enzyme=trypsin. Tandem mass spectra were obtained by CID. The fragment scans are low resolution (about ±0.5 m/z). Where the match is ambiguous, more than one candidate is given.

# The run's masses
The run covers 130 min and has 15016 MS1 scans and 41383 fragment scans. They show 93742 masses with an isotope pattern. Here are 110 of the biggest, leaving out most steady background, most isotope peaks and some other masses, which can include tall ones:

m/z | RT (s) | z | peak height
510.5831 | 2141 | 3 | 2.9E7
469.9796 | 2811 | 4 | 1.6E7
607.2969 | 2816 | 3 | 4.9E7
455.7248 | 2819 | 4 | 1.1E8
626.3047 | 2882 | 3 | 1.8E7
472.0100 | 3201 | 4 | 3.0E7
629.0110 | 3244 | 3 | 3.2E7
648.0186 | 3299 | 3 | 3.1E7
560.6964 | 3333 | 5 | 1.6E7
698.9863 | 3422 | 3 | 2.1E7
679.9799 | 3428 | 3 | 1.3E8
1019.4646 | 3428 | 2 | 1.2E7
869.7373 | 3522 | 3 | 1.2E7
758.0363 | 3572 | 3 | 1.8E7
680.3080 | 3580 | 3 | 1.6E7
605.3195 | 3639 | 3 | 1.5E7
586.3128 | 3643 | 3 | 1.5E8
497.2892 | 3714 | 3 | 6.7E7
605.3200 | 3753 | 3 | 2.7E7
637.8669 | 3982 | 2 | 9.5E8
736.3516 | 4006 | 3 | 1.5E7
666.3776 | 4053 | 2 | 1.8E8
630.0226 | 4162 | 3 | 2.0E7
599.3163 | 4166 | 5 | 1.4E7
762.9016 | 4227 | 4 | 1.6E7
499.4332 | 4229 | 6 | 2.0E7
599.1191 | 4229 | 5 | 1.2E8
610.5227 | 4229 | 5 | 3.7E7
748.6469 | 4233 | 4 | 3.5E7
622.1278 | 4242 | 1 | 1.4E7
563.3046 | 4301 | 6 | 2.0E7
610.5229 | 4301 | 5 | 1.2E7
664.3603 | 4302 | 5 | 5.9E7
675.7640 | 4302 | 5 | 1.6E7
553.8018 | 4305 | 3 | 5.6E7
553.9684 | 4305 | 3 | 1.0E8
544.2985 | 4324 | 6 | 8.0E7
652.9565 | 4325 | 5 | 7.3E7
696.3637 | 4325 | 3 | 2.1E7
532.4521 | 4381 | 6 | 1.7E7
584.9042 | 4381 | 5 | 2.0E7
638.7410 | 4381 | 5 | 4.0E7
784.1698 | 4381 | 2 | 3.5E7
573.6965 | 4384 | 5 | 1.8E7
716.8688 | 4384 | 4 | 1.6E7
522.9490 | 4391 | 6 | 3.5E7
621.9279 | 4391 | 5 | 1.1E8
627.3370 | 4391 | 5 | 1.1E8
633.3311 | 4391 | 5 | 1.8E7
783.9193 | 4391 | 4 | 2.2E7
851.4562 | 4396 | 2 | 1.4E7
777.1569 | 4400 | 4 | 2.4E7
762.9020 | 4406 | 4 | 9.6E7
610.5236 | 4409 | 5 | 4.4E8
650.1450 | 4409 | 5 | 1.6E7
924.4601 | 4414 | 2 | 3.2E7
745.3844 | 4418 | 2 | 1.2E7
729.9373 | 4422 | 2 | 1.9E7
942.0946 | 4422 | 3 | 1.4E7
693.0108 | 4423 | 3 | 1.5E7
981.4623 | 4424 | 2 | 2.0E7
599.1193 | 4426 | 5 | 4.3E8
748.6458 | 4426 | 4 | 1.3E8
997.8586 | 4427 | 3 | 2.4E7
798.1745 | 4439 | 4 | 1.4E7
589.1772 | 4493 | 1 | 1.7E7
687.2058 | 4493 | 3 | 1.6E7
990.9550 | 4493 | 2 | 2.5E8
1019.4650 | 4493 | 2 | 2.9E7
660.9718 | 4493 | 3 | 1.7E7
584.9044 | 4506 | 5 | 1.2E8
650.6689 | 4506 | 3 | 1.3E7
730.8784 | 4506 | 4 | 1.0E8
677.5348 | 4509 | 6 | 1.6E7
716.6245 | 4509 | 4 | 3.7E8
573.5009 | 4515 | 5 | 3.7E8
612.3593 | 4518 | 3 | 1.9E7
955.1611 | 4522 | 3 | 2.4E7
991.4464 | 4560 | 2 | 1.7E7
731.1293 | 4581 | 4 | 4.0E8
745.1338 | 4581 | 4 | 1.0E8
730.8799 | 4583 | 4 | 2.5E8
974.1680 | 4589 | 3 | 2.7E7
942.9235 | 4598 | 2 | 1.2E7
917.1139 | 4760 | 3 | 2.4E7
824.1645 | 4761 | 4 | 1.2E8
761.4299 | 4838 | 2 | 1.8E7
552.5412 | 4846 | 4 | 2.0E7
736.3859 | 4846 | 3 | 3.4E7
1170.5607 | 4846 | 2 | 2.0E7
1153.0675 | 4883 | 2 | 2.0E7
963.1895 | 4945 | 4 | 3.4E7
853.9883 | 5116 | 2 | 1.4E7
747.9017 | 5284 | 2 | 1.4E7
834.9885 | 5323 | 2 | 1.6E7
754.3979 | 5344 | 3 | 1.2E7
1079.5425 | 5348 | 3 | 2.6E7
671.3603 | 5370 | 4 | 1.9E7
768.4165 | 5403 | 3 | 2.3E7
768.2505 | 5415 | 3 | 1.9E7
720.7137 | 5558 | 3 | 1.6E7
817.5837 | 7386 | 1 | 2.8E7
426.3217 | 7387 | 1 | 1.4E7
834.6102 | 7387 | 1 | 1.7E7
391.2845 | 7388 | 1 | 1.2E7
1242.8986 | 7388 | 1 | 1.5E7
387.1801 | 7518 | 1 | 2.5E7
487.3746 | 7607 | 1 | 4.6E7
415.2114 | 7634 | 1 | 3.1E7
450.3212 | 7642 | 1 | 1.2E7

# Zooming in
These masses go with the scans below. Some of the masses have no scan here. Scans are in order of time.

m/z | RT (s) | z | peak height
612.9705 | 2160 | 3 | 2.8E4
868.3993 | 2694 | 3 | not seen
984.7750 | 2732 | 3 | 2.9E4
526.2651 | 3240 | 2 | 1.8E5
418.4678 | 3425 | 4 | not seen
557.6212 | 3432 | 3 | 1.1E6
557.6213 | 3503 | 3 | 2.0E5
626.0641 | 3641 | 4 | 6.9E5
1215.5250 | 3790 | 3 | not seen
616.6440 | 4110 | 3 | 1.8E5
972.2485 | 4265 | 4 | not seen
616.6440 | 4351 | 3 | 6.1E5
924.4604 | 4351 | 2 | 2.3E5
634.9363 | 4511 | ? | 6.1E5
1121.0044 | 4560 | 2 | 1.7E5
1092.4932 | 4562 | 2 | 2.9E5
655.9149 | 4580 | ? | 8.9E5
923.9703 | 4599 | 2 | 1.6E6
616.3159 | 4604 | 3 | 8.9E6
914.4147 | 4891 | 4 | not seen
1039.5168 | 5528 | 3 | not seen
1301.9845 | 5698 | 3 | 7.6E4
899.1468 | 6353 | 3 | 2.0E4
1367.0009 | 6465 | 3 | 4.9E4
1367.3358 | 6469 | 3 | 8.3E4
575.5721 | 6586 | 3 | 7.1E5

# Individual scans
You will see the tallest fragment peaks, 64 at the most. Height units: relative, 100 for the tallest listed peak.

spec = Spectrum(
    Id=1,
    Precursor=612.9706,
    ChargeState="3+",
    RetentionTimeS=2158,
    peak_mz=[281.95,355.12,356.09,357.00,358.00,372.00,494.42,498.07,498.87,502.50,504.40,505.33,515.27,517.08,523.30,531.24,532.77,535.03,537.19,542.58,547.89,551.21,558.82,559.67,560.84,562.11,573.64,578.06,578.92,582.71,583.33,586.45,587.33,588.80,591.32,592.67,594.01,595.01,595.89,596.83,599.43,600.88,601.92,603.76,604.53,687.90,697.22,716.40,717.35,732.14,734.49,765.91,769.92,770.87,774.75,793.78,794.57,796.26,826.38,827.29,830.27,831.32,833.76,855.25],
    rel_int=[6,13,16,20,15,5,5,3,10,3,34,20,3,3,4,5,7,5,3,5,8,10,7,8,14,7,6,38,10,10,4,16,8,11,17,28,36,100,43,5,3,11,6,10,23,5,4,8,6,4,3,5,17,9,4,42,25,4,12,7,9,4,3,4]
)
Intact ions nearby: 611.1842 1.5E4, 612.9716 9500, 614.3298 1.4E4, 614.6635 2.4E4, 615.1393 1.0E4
Rank 1: (+57.02)-KLADDDDYKDVQNLK
P(correct): 55%
Other possibilities: K(+57.02)LADDDDYKDVQNLK (prob. 10%); something else (prob. 35%)
The fragments leave the site open.
What each peak is, assuming the first: 716.40 = y(6)+, 504.40 = y(8)++, 734.49 = y(12)++, 769.92 = y(13)++, 826.38 = y(14)++, 830.27 = b(7)+, 831.32 = b(7)+ isotope

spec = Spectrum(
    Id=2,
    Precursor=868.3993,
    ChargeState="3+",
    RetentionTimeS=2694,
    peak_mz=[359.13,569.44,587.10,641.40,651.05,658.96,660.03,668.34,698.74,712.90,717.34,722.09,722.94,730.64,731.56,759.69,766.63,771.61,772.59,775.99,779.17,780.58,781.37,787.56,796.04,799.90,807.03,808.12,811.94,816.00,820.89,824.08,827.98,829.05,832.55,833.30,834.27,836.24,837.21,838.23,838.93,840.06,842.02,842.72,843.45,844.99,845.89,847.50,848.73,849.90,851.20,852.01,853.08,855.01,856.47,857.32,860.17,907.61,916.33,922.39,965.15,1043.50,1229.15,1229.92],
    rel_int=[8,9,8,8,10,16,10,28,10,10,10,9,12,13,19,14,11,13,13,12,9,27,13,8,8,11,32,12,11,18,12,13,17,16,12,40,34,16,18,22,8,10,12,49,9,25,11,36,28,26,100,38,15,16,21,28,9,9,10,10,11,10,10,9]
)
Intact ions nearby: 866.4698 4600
Rank 1: unassigned

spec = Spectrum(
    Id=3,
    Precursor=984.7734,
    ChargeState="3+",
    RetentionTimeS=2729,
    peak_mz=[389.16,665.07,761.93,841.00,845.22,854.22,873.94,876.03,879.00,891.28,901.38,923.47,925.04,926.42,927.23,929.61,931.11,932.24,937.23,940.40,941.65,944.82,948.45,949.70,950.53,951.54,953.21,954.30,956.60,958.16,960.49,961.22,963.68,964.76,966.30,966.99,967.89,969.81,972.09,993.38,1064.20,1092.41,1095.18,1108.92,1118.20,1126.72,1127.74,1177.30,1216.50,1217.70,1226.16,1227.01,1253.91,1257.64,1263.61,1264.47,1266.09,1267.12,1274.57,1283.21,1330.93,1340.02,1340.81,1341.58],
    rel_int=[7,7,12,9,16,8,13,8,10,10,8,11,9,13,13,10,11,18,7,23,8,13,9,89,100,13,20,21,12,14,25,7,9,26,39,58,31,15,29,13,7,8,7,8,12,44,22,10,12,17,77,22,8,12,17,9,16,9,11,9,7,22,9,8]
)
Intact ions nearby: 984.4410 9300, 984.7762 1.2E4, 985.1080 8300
Rank 1: LC(+57.02)NNPTPQ(+0.98)FGGKDC(+57.02)VGDVTENQVC(+57.02)NK
P(correct): 35%
Other possibilities: LC(+57.02)NNPTPQFGGKDC(+57.02)VGDVTENQVC(+57.02)N(+0.98)K (prob. 30%); LC(+57.02)NNPTPQFGGKDC(+57.02)VGDVTENQVC(+57.02)NK picked at isotope +1 (prob. 20%); LC(+57.02)N(+0.98)NPTPQFGGKDC(+57.02)VGDVTENQVC(+57.02)NK (prob. 5%); something else (prob. 10%)
What each peak is, assuming the first: 891.28 = y(7)+, 1263.61 = y(11)+, 761.93 = y(13)++, 940.40 = y(17)++, 1126.72 = y(20)++, 1226.16 = y(22)++, 1283.21 = y(23)++, 1340.02 = y(24)++, 926.42 = b(8)+, 873.94 = b(16)++, 972.09 = b(18)-H2O++, 1257.64 = b(23)-H2O++, 1264.47 = y(11)+ isotope

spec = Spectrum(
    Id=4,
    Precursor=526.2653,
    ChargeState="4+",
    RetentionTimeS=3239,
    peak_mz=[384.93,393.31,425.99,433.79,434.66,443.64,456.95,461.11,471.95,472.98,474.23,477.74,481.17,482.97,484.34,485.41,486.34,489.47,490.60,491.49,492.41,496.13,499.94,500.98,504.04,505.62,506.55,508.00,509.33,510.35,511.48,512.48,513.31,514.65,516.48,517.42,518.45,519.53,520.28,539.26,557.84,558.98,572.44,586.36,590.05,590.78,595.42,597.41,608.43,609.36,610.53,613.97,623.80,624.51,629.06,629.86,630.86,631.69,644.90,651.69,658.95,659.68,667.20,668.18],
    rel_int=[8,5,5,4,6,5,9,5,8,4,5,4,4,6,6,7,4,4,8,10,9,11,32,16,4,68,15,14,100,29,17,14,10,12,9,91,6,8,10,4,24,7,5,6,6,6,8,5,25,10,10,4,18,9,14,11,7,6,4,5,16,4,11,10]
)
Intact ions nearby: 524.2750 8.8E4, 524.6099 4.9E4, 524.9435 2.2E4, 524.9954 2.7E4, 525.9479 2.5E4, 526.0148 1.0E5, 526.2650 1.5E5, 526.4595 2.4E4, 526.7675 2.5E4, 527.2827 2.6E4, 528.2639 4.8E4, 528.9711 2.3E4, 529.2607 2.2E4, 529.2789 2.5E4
Rank 1: TLRNWNTTFYEGTWRR picked at isotope +1
P(correct): 98%
What each peak is: 517.42 = y(3)+, 557.84 = y(8)++, 608.43 = y(9)++, 658.95 = y(10)++, 518.45 = y(3)+ isotope

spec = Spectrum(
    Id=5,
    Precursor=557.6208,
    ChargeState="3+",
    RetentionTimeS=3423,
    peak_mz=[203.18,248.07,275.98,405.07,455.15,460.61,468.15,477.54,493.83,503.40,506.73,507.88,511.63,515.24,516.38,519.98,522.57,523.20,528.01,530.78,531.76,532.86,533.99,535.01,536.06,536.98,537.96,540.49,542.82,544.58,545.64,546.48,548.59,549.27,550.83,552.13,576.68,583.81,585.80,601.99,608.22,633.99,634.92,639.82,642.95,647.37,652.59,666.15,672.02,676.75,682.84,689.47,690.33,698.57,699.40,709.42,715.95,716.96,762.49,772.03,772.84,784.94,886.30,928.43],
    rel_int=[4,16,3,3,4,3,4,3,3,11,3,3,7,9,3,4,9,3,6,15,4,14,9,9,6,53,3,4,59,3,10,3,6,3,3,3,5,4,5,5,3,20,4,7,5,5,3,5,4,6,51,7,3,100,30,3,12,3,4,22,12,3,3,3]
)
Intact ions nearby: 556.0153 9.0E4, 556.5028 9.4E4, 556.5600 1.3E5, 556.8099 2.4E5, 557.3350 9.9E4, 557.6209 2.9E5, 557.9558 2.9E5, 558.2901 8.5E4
Rank 1: (+57.02)-AFEDELRGLDAHLK
P(correct): 80%
Other possibilities: something else (prob. 20%)
What each peak is: 468.15 = y(4)+, 633.99 = y(11)++, 698.57 = y(12)++, 772.03 = y(13)++, 515.24 = y(13)+++, 405.07 = b(3)+, 248.07 = a(2)+

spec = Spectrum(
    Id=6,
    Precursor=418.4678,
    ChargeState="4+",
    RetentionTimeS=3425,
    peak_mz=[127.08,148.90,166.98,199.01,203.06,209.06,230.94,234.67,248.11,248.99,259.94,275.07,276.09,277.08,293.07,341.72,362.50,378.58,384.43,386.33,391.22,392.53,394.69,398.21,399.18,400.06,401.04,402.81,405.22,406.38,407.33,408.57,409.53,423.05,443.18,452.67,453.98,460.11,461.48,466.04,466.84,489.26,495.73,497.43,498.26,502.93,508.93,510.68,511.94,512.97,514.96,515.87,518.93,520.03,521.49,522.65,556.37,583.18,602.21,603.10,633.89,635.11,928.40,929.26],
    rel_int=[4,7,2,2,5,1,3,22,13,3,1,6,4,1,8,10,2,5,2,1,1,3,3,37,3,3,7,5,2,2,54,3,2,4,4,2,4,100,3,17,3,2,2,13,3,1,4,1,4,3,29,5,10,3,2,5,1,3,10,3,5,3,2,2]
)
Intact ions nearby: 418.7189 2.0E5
Rank 1: (+57.02)-AFEDELRGLDAHLK
P(correct): 85%
Other possibilities: something else (prob. 15%)
What each peak is: 234.67 = y(4)++, 583.18 = y(5)+, 511.94 = y(9)++, 341.72 = y(9)+++, 633.89 = y(11)++, 466.04 = y(12)+++, 514.96 = y(13)+++, 460.11 = b(7)++, 602.21 = b(10)++, 248.11 = a(2)+

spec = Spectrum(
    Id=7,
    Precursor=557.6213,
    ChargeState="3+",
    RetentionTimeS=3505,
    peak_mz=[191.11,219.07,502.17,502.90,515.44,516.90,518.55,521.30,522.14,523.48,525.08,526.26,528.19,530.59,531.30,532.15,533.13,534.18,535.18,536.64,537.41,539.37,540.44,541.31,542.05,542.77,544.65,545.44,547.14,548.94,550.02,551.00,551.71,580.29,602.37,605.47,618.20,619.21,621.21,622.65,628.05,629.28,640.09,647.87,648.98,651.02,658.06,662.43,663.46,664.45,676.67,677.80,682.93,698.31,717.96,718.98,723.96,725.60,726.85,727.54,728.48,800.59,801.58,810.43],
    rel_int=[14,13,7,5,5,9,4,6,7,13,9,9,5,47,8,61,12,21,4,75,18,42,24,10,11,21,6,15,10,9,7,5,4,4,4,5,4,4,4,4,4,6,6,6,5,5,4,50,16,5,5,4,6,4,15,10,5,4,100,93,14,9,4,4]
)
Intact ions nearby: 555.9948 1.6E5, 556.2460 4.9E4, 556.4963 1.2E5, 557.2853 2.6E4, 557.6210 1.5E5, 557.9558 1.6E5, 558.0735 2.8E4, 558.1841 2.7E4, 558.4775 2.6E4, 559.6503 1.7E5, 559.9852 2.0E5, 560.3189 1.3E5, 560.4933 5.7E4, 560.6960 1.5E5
Rank 1: AFEDELRGLDAH(+57.02)LK
P(correct): 45%
Other possibilities: AFEDELRGLD(+57.02)AHLK (prob. 15%); AFEDELRGLDAHLK(+57.02) (prob. 5%); something else (prob. 35%)
The fragments leave the site open.
What each peak is, assuming the first: 525.08 = y(4)+, 810.43 = y(7)+, 662.43 = y(11)++, 726.85 = y(12)++, 800.59 = y(13)++, 534.18 = y(13)+++, 219.07 = b(2)+, 717.96 = y(12)-H2O++, 191.11 = a(2)+

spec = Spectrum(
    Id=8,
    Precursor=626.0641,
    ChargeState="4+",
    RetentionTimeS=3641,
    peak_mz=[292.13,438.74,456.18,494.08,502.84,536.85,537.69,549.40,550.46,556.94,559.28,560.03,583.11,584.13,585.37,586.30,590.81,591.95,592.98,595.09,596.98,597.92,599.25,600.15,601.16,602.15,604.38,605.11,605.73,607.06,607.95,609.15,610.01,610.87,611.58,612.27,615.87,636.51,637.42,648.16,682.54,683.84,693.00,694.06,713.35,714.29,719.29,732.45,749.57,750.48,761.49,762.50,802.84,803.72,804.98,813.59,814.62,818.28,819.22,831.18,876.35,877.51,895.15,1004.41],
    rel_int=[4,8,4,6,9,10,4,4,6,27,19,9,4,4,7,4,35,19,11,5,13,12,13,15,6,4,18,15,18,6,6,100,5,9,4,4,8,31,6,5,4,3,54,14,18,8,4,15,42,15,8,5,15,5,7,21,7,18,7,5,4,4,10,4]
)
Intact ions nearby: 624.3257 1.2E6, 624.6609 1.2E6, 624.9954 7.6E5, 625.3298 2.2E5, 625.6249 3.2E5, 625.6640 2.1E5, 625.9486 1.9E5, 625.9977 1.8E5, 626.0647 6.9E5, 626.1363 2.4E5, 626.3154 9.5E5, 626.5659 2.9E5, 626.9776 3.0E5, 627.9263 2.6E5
Rank 1: RLADEQYQLLSSAHAVEMFHR
P(correct): 99%
What each peak is: 719.29 = y(5)+, 818.28 = y(6)+, 636.51 = y(11)++, 693.00 = y(12)++, 749.57 = y(13)++, 813.59 = y(14)++, 895.15 = y(15)++, 596.98 = y(15)+++, 456.18 = b(4)+, 585.37 = b(5)+, 713.35 = b(6)+, 876.35 = b(7)+, 438.74 = b(7)++, 1004.41 = b(8)+, 502.84 = b(8)++, 559.28 = b(9)++, 615.87 = b(10)++, 586.30 = b(5)+ isotope, 714.29 = b(6)+ isotope, 819.22 = y(6)+ isotope

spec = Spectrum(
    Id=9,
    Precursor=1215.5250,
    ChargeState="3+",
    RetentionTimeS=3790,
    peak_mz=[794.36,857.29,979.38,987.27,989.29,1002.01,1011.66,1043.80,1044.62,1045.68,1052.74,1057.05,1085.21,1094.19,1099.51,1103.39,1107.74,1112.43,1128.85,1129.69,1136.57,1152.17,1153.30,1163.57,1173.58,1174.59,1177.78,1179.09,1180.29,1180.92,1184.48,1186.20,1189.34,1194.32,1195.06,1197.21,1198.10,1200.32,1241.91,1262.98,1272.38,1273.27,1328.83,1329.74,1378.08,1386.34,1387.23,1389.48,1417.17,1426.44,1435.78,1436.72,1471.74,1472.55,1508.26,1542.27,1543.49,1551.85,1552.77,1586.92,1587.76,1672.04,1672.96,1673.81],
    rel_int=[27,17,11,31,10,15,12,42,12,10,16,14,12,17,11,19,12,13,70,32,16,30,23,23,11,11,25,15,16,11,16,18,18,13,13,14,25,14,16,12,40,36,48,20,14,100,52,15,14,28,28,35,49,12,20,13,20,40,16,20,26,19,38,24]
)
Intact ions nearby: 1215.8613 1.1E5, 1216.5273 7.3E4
Rank 1: NGEGDAC(+57.02)AVDIDGDGILNERDNC(+57.02)QYVYNVDQR
P(correct): 90%
What each peak is: 794.36 = y(6)+, 1184.48 = y(9)+, 987.27 = y(15)++, 1043.80 = y(16)++, 1128.85 = y(18)++, 1186.20 = y(19)++, 1272.38 = y(21)++, 1328.83 = y(22)++, 1386.34 = y(23)++, 1435.78 = y(24)++, 1586.92 = y(27)++, 1672.96 = y(29)++, 989.29 = b(10)+, 1389.48 = b(14)+, 1094.19 = b(21)++, 1426.44 = b(26)++, 1672.04 = b(30)++, 857.29 = b(9)-NH3+

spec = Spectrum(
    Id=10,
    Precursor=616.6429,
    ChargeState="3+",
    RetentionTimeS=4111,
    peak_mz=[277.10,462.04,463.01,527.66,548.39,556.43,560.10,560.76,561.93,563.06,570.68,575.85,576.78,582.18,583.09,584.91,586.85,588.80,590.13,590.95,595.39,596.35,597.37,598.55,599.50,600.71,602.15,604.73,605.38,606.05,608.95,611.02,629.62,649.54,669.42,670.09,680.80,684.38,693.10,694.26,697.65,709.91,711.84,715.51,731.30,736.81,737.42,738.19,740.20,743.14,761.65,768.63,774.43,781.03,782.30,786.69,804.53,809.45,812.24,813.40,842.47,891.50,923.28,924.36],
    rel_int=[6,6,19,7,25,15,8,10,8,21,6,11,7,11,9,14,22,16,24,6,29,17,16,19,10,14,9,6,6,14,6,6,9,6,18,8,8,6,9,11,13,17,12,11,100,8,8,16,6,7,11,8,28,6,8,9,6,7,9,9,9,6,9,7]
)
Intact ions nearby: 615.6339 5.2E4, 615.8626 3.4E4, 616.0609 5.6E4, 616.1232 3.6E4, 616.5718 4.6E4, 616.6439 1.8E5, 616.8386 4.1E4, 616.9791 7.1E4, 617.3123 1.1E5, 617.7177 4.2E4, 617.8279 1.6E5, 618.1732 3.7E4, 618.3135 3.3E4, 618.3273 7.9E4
Rank 1: HEAFLVDLN(+0.98)AFENSIK
P(correct): 55%
Other possibilities: HEAFLVDLNAFEN(+0.98)SIK (prob. 20%); something else (prob. 25%)
The fragments leave the site open.
What each peak is, assuming the first: 737.42 = y(6)+, 598.55 = b(5)+, 697.65 = b(6)+, 556.43 = b(10)++, 611.02 = parent-H2O+++

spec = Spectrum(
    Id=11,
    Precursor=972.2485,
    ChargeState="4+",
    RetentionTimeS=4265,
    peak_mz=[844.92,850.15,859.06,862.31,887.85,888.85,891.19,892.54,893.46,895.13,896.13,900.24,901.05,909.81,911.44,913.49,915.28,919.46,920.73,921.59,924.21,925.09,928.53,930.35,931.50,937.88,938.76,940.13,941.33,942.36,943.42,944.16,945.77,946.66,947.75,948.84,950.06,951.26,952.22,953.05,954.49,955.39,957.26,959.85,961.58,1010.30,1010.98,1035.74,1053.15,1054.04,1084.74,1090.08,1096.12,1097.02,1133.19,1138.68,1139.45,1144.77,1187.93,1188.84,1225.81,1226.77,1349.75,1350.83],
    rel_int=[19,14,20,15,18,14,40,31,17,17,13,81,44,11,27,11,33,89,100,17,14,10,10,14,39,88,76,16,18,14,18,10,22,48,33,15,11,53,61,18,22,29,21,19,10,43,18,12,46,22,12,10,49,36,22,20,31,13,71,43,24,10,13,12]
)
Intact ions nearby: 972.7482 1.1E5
Rank 1: no confident match

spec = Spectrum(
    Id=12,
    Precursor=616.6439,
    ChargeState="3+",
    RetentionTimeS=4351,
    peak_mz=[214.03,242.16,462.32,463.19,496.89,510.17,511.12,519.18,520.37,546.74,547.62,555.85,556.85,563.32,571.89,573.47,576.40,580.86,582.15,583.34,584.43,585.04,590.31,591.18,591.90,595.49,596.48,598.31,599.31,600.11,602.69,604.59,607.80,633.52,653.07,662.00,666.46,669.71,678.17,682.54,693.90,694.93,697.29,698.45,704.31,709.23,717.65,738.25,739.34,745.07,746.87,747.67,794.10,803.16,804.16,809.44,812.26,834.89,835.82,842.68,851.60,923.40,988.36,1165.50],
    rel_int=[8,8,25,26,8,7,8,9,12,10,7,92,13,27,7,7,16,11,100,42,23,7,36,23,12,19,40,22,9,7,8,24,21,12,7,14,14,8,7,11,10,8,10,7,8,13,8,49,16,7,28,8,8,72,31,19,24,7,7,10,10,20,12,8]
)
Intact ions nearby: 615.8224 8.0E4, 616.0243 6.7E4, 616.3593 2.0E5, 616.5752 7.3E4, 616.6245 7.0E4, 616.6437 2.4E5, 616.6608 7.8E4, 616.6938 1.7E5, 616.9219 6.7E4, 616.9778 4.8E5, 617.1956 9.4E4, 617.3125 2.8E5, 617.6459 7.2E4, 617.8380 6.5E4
Rank 1: HEAFLVDLNAFEN(+0.98)SIK
P(correct): 95%
What each peak is: 738.25 = y(6)+, 809.44 = y(7)+, 923.40 = y(8)+, 519.18 = y(9)++, 576.40 = y(10)++, 682.54 = y(12)++, 598.31 = b(5)+, 697.29 = b(6)+, 812.26 = b(7)+, 463.19 = b(8)++, 520.37 = b(9)++, 555.85 = b(10)++, 693.90 = b(12)++, 851.60 = b(15)++, 242.16 = y(2)-H2O+, 746.87 = y(13)-H2O++, 546.74 = b(10)-H2O++, 462.32 = y(4)+ or y(8)++, 599.31 = b(5)+ isotope, 739.34 = y(6)+ isotope

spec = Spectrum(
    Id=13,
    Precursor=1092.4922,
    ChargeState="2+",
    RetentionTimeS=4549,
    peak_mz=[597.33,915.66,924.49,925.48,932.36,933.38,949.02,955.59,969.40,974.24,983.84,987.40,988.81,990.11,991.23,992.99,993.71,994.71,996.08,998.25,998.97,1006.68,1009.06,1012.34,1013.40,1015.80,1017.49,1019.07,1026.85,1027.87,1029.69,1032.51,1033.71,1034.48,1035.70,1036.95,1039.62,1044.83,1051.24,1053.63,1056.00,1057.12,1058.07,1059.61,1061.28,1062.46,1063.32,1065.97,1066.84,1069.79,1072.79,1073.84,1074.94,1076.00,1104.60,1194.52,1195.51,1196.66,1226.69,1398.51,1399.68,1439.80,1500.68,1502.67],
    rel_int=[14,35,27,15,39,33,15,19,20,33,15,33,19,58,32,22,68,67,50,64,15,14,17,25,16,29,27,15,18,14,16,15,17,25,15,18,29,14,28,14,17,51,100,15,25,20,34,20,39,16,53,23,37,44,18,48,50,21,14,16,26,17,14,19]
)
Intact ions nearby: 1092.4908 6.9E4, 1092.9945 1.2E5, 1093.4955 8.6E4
Rank 1: GRSQPAGYDYVGFTNSFFGN
P(correct): 90%
What each peak is: 990.11 = y(9)+, 597.33 = b(6)+, 932.36 = b(9)+, 1194.52 = b(11)+, 1398.51 = b(13)+, 991.23 = y(9)+ isotope

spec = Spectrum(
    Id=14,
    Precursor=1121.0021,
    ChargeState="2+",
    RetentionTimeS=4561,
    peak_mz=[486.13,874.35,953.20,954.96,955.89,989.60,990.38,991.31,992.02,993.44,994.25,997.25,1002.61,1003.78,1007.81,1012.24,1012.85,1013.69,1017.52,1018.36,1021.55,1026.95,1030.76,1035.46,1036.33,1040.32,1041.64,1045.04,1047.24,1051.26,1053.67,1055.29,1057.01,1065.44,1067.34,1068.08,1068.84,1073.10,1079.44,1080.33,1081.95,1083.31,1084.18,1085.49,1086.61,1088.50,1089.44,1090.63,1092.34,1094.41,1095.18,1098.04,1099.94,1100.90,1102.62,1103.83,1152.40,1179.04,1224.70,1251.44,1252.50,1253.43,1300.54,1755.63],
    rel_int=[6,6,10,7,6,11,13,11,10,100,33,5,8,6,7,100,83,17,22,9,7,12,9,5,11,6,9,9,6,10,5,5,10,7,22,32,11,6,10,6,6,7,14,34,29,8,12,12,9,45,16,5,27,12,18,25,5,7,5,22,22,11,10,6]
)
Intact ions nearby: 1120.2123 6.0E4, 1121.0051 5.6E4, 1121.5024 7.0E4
Rank 1: (+57.02)-GRSQPAGYDYVGFTNSFFGN
P(correct): 40%
Other possibilities: something else (prob. 60%)
What each peak is: 990.38 = y(9)+, 1089.44 = y(10)+, 1755.63 = y(16)+, 486.13 = b(4)+, 874.35 = b(8)+, 989.60 = b(9)+, 1152.40 = b(10)+, 1251.44 = b(11)+

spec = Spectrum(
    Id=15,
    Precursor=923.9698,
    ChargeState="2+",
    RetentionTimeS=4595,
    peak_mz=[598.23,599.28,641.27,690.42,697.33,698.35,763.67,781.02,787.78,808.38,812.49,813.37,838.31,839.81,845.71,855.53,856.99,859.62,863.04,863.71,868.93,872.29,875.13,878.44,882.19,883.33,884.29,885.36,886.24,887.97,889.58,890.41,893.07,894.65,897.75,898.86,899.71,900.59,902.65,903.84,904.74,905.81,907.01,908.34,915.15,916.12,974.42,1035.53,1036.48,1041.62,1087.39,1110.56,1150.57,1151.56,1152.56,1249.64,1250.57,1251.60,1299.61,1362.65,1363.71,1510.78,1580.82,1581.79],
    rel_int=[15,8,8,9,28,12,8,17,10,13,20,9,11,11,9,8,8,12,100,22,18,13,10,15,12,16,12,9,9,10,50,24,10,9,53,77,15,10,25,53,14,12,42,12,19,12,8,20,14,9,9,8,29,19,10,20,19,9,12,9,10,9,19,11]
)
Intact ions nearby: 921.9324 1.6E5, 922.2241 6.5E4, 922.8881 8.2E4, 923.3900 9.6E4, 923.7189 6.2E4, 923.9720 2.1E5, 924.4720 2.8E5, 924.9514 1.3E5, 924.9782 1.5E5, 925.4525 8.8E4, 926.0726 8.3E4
Compared with scan 12, this peptide measures about 0.98 Da lighter. Shared peaks include that scan's b(5)+, b(6)+ and b(7)+.
Rank 1: HEAFLVDLNAFENSIK
P(correct): 99%
What each peak is: 808.38 = y(7)+, 1035.53 = y(9)+, 1150.57 = y(10)+, 1249.64 = y(11)+, 1362.65 = y(12)+, 1580.82 = y(14)+, 855.53 = y(15)++, 598.23 = b(5)+, 697.33 = b(6)+, 812.49 = b(7)+, 1110.56 = b(10)+, 915.15 = parent-H2O++, 599.28 = b(5)+ isotope, 698.35 = b(6)+ isotope, 813.37 = b(7)+ isotope, 1036.48 = y(9)+ isotope, 1151.56 = y(10)+ isotope, 1250.57 = y(11)+ isotope, 1581.79 = y(14)+ isotope

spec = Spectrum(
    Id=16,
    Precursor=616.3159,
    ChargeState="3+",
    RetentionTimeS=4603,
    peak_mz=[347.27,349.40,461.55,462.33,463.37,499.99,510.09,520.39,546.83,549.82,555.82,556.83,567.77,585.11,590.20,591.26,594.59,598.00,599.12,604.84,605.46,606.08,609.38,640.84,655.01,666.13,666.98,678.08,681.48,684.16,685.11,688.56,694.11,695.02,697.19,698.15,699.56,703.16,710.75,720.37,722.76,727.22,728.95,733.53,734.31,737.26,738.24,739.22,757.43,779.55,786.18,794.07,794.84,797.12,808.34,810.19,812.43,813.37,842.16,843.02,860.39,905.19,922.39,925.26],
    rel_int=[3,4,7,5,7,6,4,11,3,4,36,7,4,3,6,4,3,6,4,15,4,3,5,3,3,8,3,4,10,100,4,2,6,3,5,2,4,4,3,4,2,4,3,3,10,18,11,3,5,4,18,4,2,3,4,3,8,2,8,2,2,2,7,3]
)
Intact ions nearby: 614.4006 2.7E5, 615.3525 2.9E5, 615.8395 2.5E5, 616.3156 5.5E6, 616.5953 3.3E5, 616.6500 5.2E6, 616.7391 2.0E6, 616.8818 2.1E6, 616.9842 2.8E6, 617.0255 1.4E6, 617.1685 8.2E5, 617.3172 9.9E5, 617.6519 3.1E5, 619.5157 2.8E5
The same neutral mass as scan 15, at another charge and at about the same time. The peaks in common include scan 15's b(6)+, b(7)+ and y(7)+.
Rank 1: HEAFLVDLNAFENSIK
P(correct): 99%
What each peak is: 347.27 = y(3)+, 590.20 = y(5)+, 737.26 = y(6)+, 808.34 = y(7)+, 922.39 = y(8)+, 681.48 = y(12)++, 697.19 = b(6)+, 812.43 = b(7)+, 520.39 = b(9)++, 555.82 = b(10)++, 698.15 = b(6)+ isotope, 738.24 = y(6)+ isotope, 813.37 = b(7)+ isotope

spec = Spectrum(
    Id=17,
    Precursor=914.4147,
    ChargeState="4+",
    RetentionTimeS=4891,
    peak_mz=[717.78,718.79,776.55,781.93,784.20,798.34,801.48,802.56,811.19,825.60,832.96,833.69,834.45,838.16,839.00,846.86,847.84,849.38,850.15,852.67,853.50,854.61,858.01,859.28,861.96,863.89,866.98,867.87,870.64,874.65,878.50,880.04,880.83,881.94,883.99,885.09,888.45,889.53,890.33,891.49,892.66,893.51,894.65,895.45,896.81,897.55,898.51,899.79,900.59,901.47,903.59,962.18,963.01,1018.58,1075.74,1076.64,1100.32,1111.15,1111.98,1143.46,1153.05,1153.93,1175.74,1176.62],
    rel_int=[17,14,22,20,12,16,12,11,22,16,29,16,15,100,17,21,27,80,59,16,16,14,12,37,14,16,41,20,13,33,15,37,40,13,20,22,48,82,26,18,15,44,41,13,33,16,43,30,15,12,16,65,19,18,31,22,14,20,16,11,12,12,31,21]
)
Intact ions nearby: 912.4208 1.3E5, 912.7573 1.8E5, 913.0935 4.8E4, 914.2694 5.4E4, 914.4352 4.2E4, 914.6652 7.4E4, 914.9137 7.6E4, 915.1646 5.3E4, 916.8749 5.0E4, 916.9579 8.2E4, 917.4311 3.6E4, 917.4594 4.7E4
Rank 1: none found

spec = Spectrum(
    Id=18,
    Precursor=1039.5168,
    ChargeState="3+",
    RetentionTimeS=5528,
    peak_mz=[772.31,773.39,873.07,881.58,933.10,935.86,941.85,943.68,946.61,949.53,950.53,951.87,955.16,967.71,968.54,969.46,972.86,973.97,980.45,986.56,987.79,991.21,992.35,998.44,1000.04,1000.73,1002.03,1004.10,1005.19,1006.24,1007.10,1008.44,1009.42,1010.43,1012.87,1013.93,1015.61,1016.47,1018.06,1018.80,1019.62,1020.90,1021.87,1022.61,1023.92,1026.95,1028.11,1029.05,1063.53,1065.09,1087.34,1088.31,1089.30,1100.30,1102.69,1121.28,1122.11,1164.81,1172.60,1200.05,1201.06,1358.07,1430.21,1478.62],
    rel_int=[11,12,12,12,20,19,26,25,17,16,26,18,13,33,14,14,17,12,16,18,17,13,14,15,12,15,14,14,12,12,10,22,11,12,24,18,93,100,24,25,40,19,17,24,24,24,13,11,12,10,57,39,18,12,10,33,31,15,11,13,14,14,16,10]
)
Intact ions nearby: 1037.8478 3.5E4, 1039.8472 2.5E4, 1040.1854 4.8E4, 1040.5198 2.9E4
Rank 1: (+57.02)-KEAVGDDESVPENVLNFDDLTADALAALK
P(correct): 25%
Other possibilities: something else (prob. 75%)
What each peak is: 986.56 = y(10)+, 1015.61 = y(19)++, 1065.09 = y(20)++, 1087.34 = b(10)+, 1008.44 = b(18)++, 772.31 = b(7)+ or y(8)+, 1088.31 = b(10)+ isotope

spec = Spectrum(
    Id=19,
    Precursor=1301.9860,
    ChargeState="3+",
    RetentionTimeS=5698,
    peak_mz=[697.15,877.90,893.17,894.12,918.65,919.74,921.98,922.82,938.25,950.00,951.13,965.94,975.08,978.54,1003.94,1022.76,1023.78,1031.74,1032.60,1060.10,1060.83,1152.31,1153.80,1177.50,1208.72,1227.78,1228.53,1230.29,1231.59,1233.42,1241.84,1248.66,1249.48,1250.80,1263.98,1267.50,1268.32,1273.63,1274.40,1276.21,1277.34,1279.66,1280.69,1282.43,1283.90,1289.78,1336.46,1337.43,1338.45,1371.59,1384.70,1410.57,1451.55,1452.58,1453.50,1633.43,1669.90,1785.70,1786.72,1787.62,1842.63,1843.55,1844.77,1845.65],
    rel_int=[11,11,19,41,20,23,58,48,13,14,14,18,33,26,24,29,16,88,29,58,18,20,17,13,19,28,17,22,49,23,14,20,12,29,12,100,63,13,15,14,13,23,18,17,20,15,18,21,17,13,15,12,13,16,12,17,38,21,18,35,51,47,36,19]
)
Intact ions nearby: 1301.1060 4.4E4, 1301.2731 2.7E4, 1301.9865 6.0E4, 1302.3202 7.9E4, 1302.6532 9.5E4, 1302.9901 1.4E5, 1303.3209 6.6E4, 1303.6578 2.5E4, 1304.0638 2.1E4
Rank 1: unassigned

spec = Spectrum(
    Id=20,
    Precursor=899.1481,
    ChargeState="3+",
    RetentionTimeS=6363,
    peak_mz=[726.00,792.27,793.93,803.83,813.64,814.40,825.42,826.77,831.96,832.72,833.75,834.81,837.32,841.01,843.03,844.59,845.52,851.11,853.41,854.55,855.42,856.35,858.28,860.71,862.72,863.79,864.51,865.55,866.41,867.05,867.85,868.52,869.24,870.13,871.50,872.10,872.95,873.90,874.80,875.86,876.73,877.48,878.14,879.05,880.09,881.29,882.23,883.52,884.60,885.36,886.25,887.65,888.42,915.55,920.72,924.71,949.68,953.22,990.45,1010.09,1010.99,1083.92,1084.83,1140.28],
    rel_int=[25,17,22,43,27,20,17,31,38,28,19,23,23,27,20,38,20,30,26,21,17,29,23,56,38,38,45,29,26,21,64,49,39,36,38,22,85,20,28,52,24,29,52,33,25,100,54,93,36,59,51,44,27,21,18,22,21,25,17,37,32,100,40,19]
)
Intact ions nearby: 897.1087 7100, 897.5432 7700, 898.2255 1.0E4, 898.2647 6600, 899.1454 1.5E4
Rank 1: SLSQLFNGLGNLLSYVQNQVEKSR picked at isotope +1
P(correct): 80%
Other possibilities: something else (prob. 20%)
What each peak is: 726.00 = y(12)++, 867.85 = y(15)++, 924.71 = y(16)++, 953.22 = y(17)++, 1010.09 = y(18)++, 1083.92 = y(19)++, 1140.28 = y(20)++

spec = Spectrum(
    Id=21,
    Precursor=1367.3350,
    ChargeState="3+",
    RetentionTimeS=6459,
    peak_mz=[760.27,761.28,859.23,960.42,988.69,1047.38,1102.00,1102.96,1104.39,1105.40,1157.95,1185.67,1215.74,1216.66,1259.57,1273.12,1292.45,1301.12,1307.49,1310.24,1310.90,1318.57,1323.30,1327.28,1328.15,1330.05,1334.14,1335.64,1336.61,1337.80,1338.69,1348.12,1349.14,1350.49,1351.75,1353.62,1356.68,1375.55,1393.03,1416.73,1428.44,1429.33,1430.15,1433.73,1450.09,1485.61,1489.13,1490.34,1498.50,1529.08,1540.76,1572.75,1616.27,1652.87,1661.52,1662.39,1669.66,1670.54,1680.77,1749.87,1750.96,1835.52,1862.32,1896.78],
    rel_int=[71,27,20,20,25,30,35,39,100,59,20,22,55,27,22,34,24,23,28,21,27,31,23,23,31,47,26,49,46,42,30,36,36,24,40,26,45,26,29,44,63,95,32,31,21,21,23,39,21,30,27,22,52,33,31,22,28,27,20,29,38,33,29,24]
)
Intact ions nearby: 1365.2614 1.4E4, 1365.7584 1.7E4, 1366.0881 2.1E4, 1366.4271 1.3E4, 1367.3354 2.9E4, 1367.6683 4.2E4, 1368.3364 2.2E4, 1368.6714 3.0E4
Rank 1: DYVSQFESSSLGQQLN(+0.98)LNLLENWDTLGSTVSQLQER
P(correct): 35%
Other possibilities: DYVSQFESSSLGQQLNLN(+0.98)LLENWDTLGSTVSQLQER (prob. 25%); DYVSQFESSSLGQQLNLNLLEN(+0.98)WDTLGSTVSQLQER (prob. 15%); DYVSQFESSSLGQQ(+0.98)LNLNLLENWDTLGSTVSQLQER (prob. 10%)
The fragments leave the site open.
What each peak is, assuming the first: 760.27 = y(6)+, 859.23 = y(7)+, 960.42 = y(8)+, 1047.38 = y(9)+, 1104.39 = y(10)+, 1318.57 = y(12)+, 1433.73 = y(13)+, 988.69 = y(17)++, 1102.00 = y(19)++, 1215.74 = y(21)++, 1273.12 = y(22)++, 1429.33 = y(25)++, 1485.61 = y(26)++, 1529.08 = y(27)++, 1572.75 = y(28)++, 1616.27 = y(29)++, 1680.77 = y(30)++, 1862.32 = y(33)++, 1428.44 = b(13)+, 1669.66 = b(15)+, 1334.14 = b(23)++, 1498.50 = b(26)++, 761.28 = y(6)+ isotope, 1105.40 = y(10)+ isotope, 1670.54 = b(15)+ isotope

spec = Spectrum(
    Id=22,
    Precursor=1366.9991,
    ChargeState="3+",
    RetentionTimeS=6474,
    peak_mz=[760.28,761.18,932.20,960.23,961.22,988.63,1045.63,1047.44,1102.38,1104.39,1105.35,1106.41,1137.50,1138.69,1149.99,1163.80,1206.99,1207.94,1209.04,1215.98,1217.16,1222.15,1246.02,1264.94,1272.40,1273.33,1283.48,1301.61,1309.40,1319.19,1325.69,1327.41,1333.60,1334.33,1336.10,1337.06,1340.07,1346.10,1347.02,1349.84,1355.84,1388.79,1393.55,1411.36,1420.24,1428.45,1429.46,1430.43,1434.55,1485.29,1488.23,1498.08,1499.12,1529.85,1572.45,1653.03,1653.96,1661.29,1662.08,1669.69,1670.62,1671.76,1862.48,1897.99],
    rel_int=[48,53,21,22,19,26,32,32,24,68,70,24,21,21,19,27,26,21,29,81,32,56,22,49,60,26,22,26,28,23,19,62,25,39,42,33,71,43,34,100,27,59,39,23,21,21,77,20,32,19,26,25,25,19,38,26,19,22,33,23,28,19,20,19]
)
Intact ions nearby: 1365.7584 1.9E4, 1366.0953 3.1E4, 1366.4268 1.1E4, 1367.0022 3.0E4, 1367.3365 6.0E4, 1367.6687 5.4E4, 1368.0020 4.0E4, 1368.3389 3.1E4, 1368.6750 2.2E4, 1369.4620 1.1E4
Rank 1: DYVSQFESSSLGQQLNLNLLENWDTLGSTVSQLQER
P(correct): 90%
What each peak is: 760.28 = y(6)+, 960.23 = y(8)+, 1047.44 = y(9)+, 1104.39 = y(10)+, 988.63 = y(17)++, 1215.98 = y(21)++, 1272.40 = y(22)++, 1336.10 = y(23)++, 1485.29 = y(26)++, 1572.45 = y(28)++, 1428.45 = b(13)+, 1669.69 = b(15)+, 1333.60 = b(23)++, 1498.08 = b(26)++, 1670.62 = b(30)++, 1301.61 = y(12)-NH3+, 1283.48 = b(12)-NH3+, 1661.29 = b(30)-H2O++, 1102.38 = y(19)++ or a(10)+

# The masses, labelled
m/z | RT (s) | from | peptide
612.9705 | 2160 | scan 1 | (+57.02)-KLADDDDYKDVQNLK (uncertain)
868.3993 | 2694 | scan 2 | not assigned
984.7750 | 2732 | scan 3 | LC(+57.02)NNPTPQ(+0.98)FGGKDC(+57.02)VGDVTENQVC(+57.02)NK (modification uncertain)
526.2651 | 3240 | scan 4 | TLRNWNTTFYEGTWRR picked at isotope +1
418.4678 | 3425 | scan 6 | (+57.02)-AFEDELRGLDAHLK
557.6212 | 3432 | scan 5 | (+57.02)-AFEDELRGLDAHLK (uncertain)
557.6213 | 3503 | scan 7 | AFEDELRGLDAH(+57.02)LK (only a guess)
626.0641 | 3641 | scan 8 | RLADEQYQLLSSAHAVEMFHR
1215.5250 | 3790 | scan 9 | NGEGDAC(+57.02)AVDIDGDGILNERDNC(+57.02)QYVYNVDQR
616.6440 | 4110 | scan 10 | HEAFLVDLN(+0.98)AFENSIK (uncertain)
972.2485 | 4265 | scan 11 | not assigned
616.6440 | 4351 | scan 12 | HEAFLVDLNAFEN(+0.98)SIK
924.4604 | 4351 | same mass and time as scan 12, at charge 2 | HEAFLVDLNAFEN(+0.98)SIK
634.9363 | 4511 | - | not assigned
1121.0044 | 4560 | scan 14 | (+57.02)-GRSQPAGYDYVGFTNSFFGN (only a guess)
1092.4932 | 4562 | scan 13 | GRSQPAGYDYVGFTNSFFGN
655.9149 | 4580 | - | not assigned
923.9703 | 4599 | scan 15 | HEAFLVDLNAFENSIK
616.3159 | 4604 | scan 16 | HEAFLVDLNAFENSIK
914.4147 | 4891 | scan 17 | not assigned
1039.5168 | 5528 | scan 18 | (+57.02)-KEAVGDDESVPENVLNFDDLTADALAALK (only a guess)
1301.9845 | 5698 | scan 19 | not assigned
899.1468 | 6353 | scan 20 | SLSQLFNGLGNLLSYVQNQVEKSR picked at isotope +1 (uncertain)
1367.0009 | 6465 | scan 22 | DYVSQFESSSLGQQLNLNLLENWDTLGSTVSQLQER
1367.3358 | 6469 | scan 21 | DYVSQFESSSLGQQLN(+0.98)LNLLENWDTLGSTVSQLQER (site uncertain)
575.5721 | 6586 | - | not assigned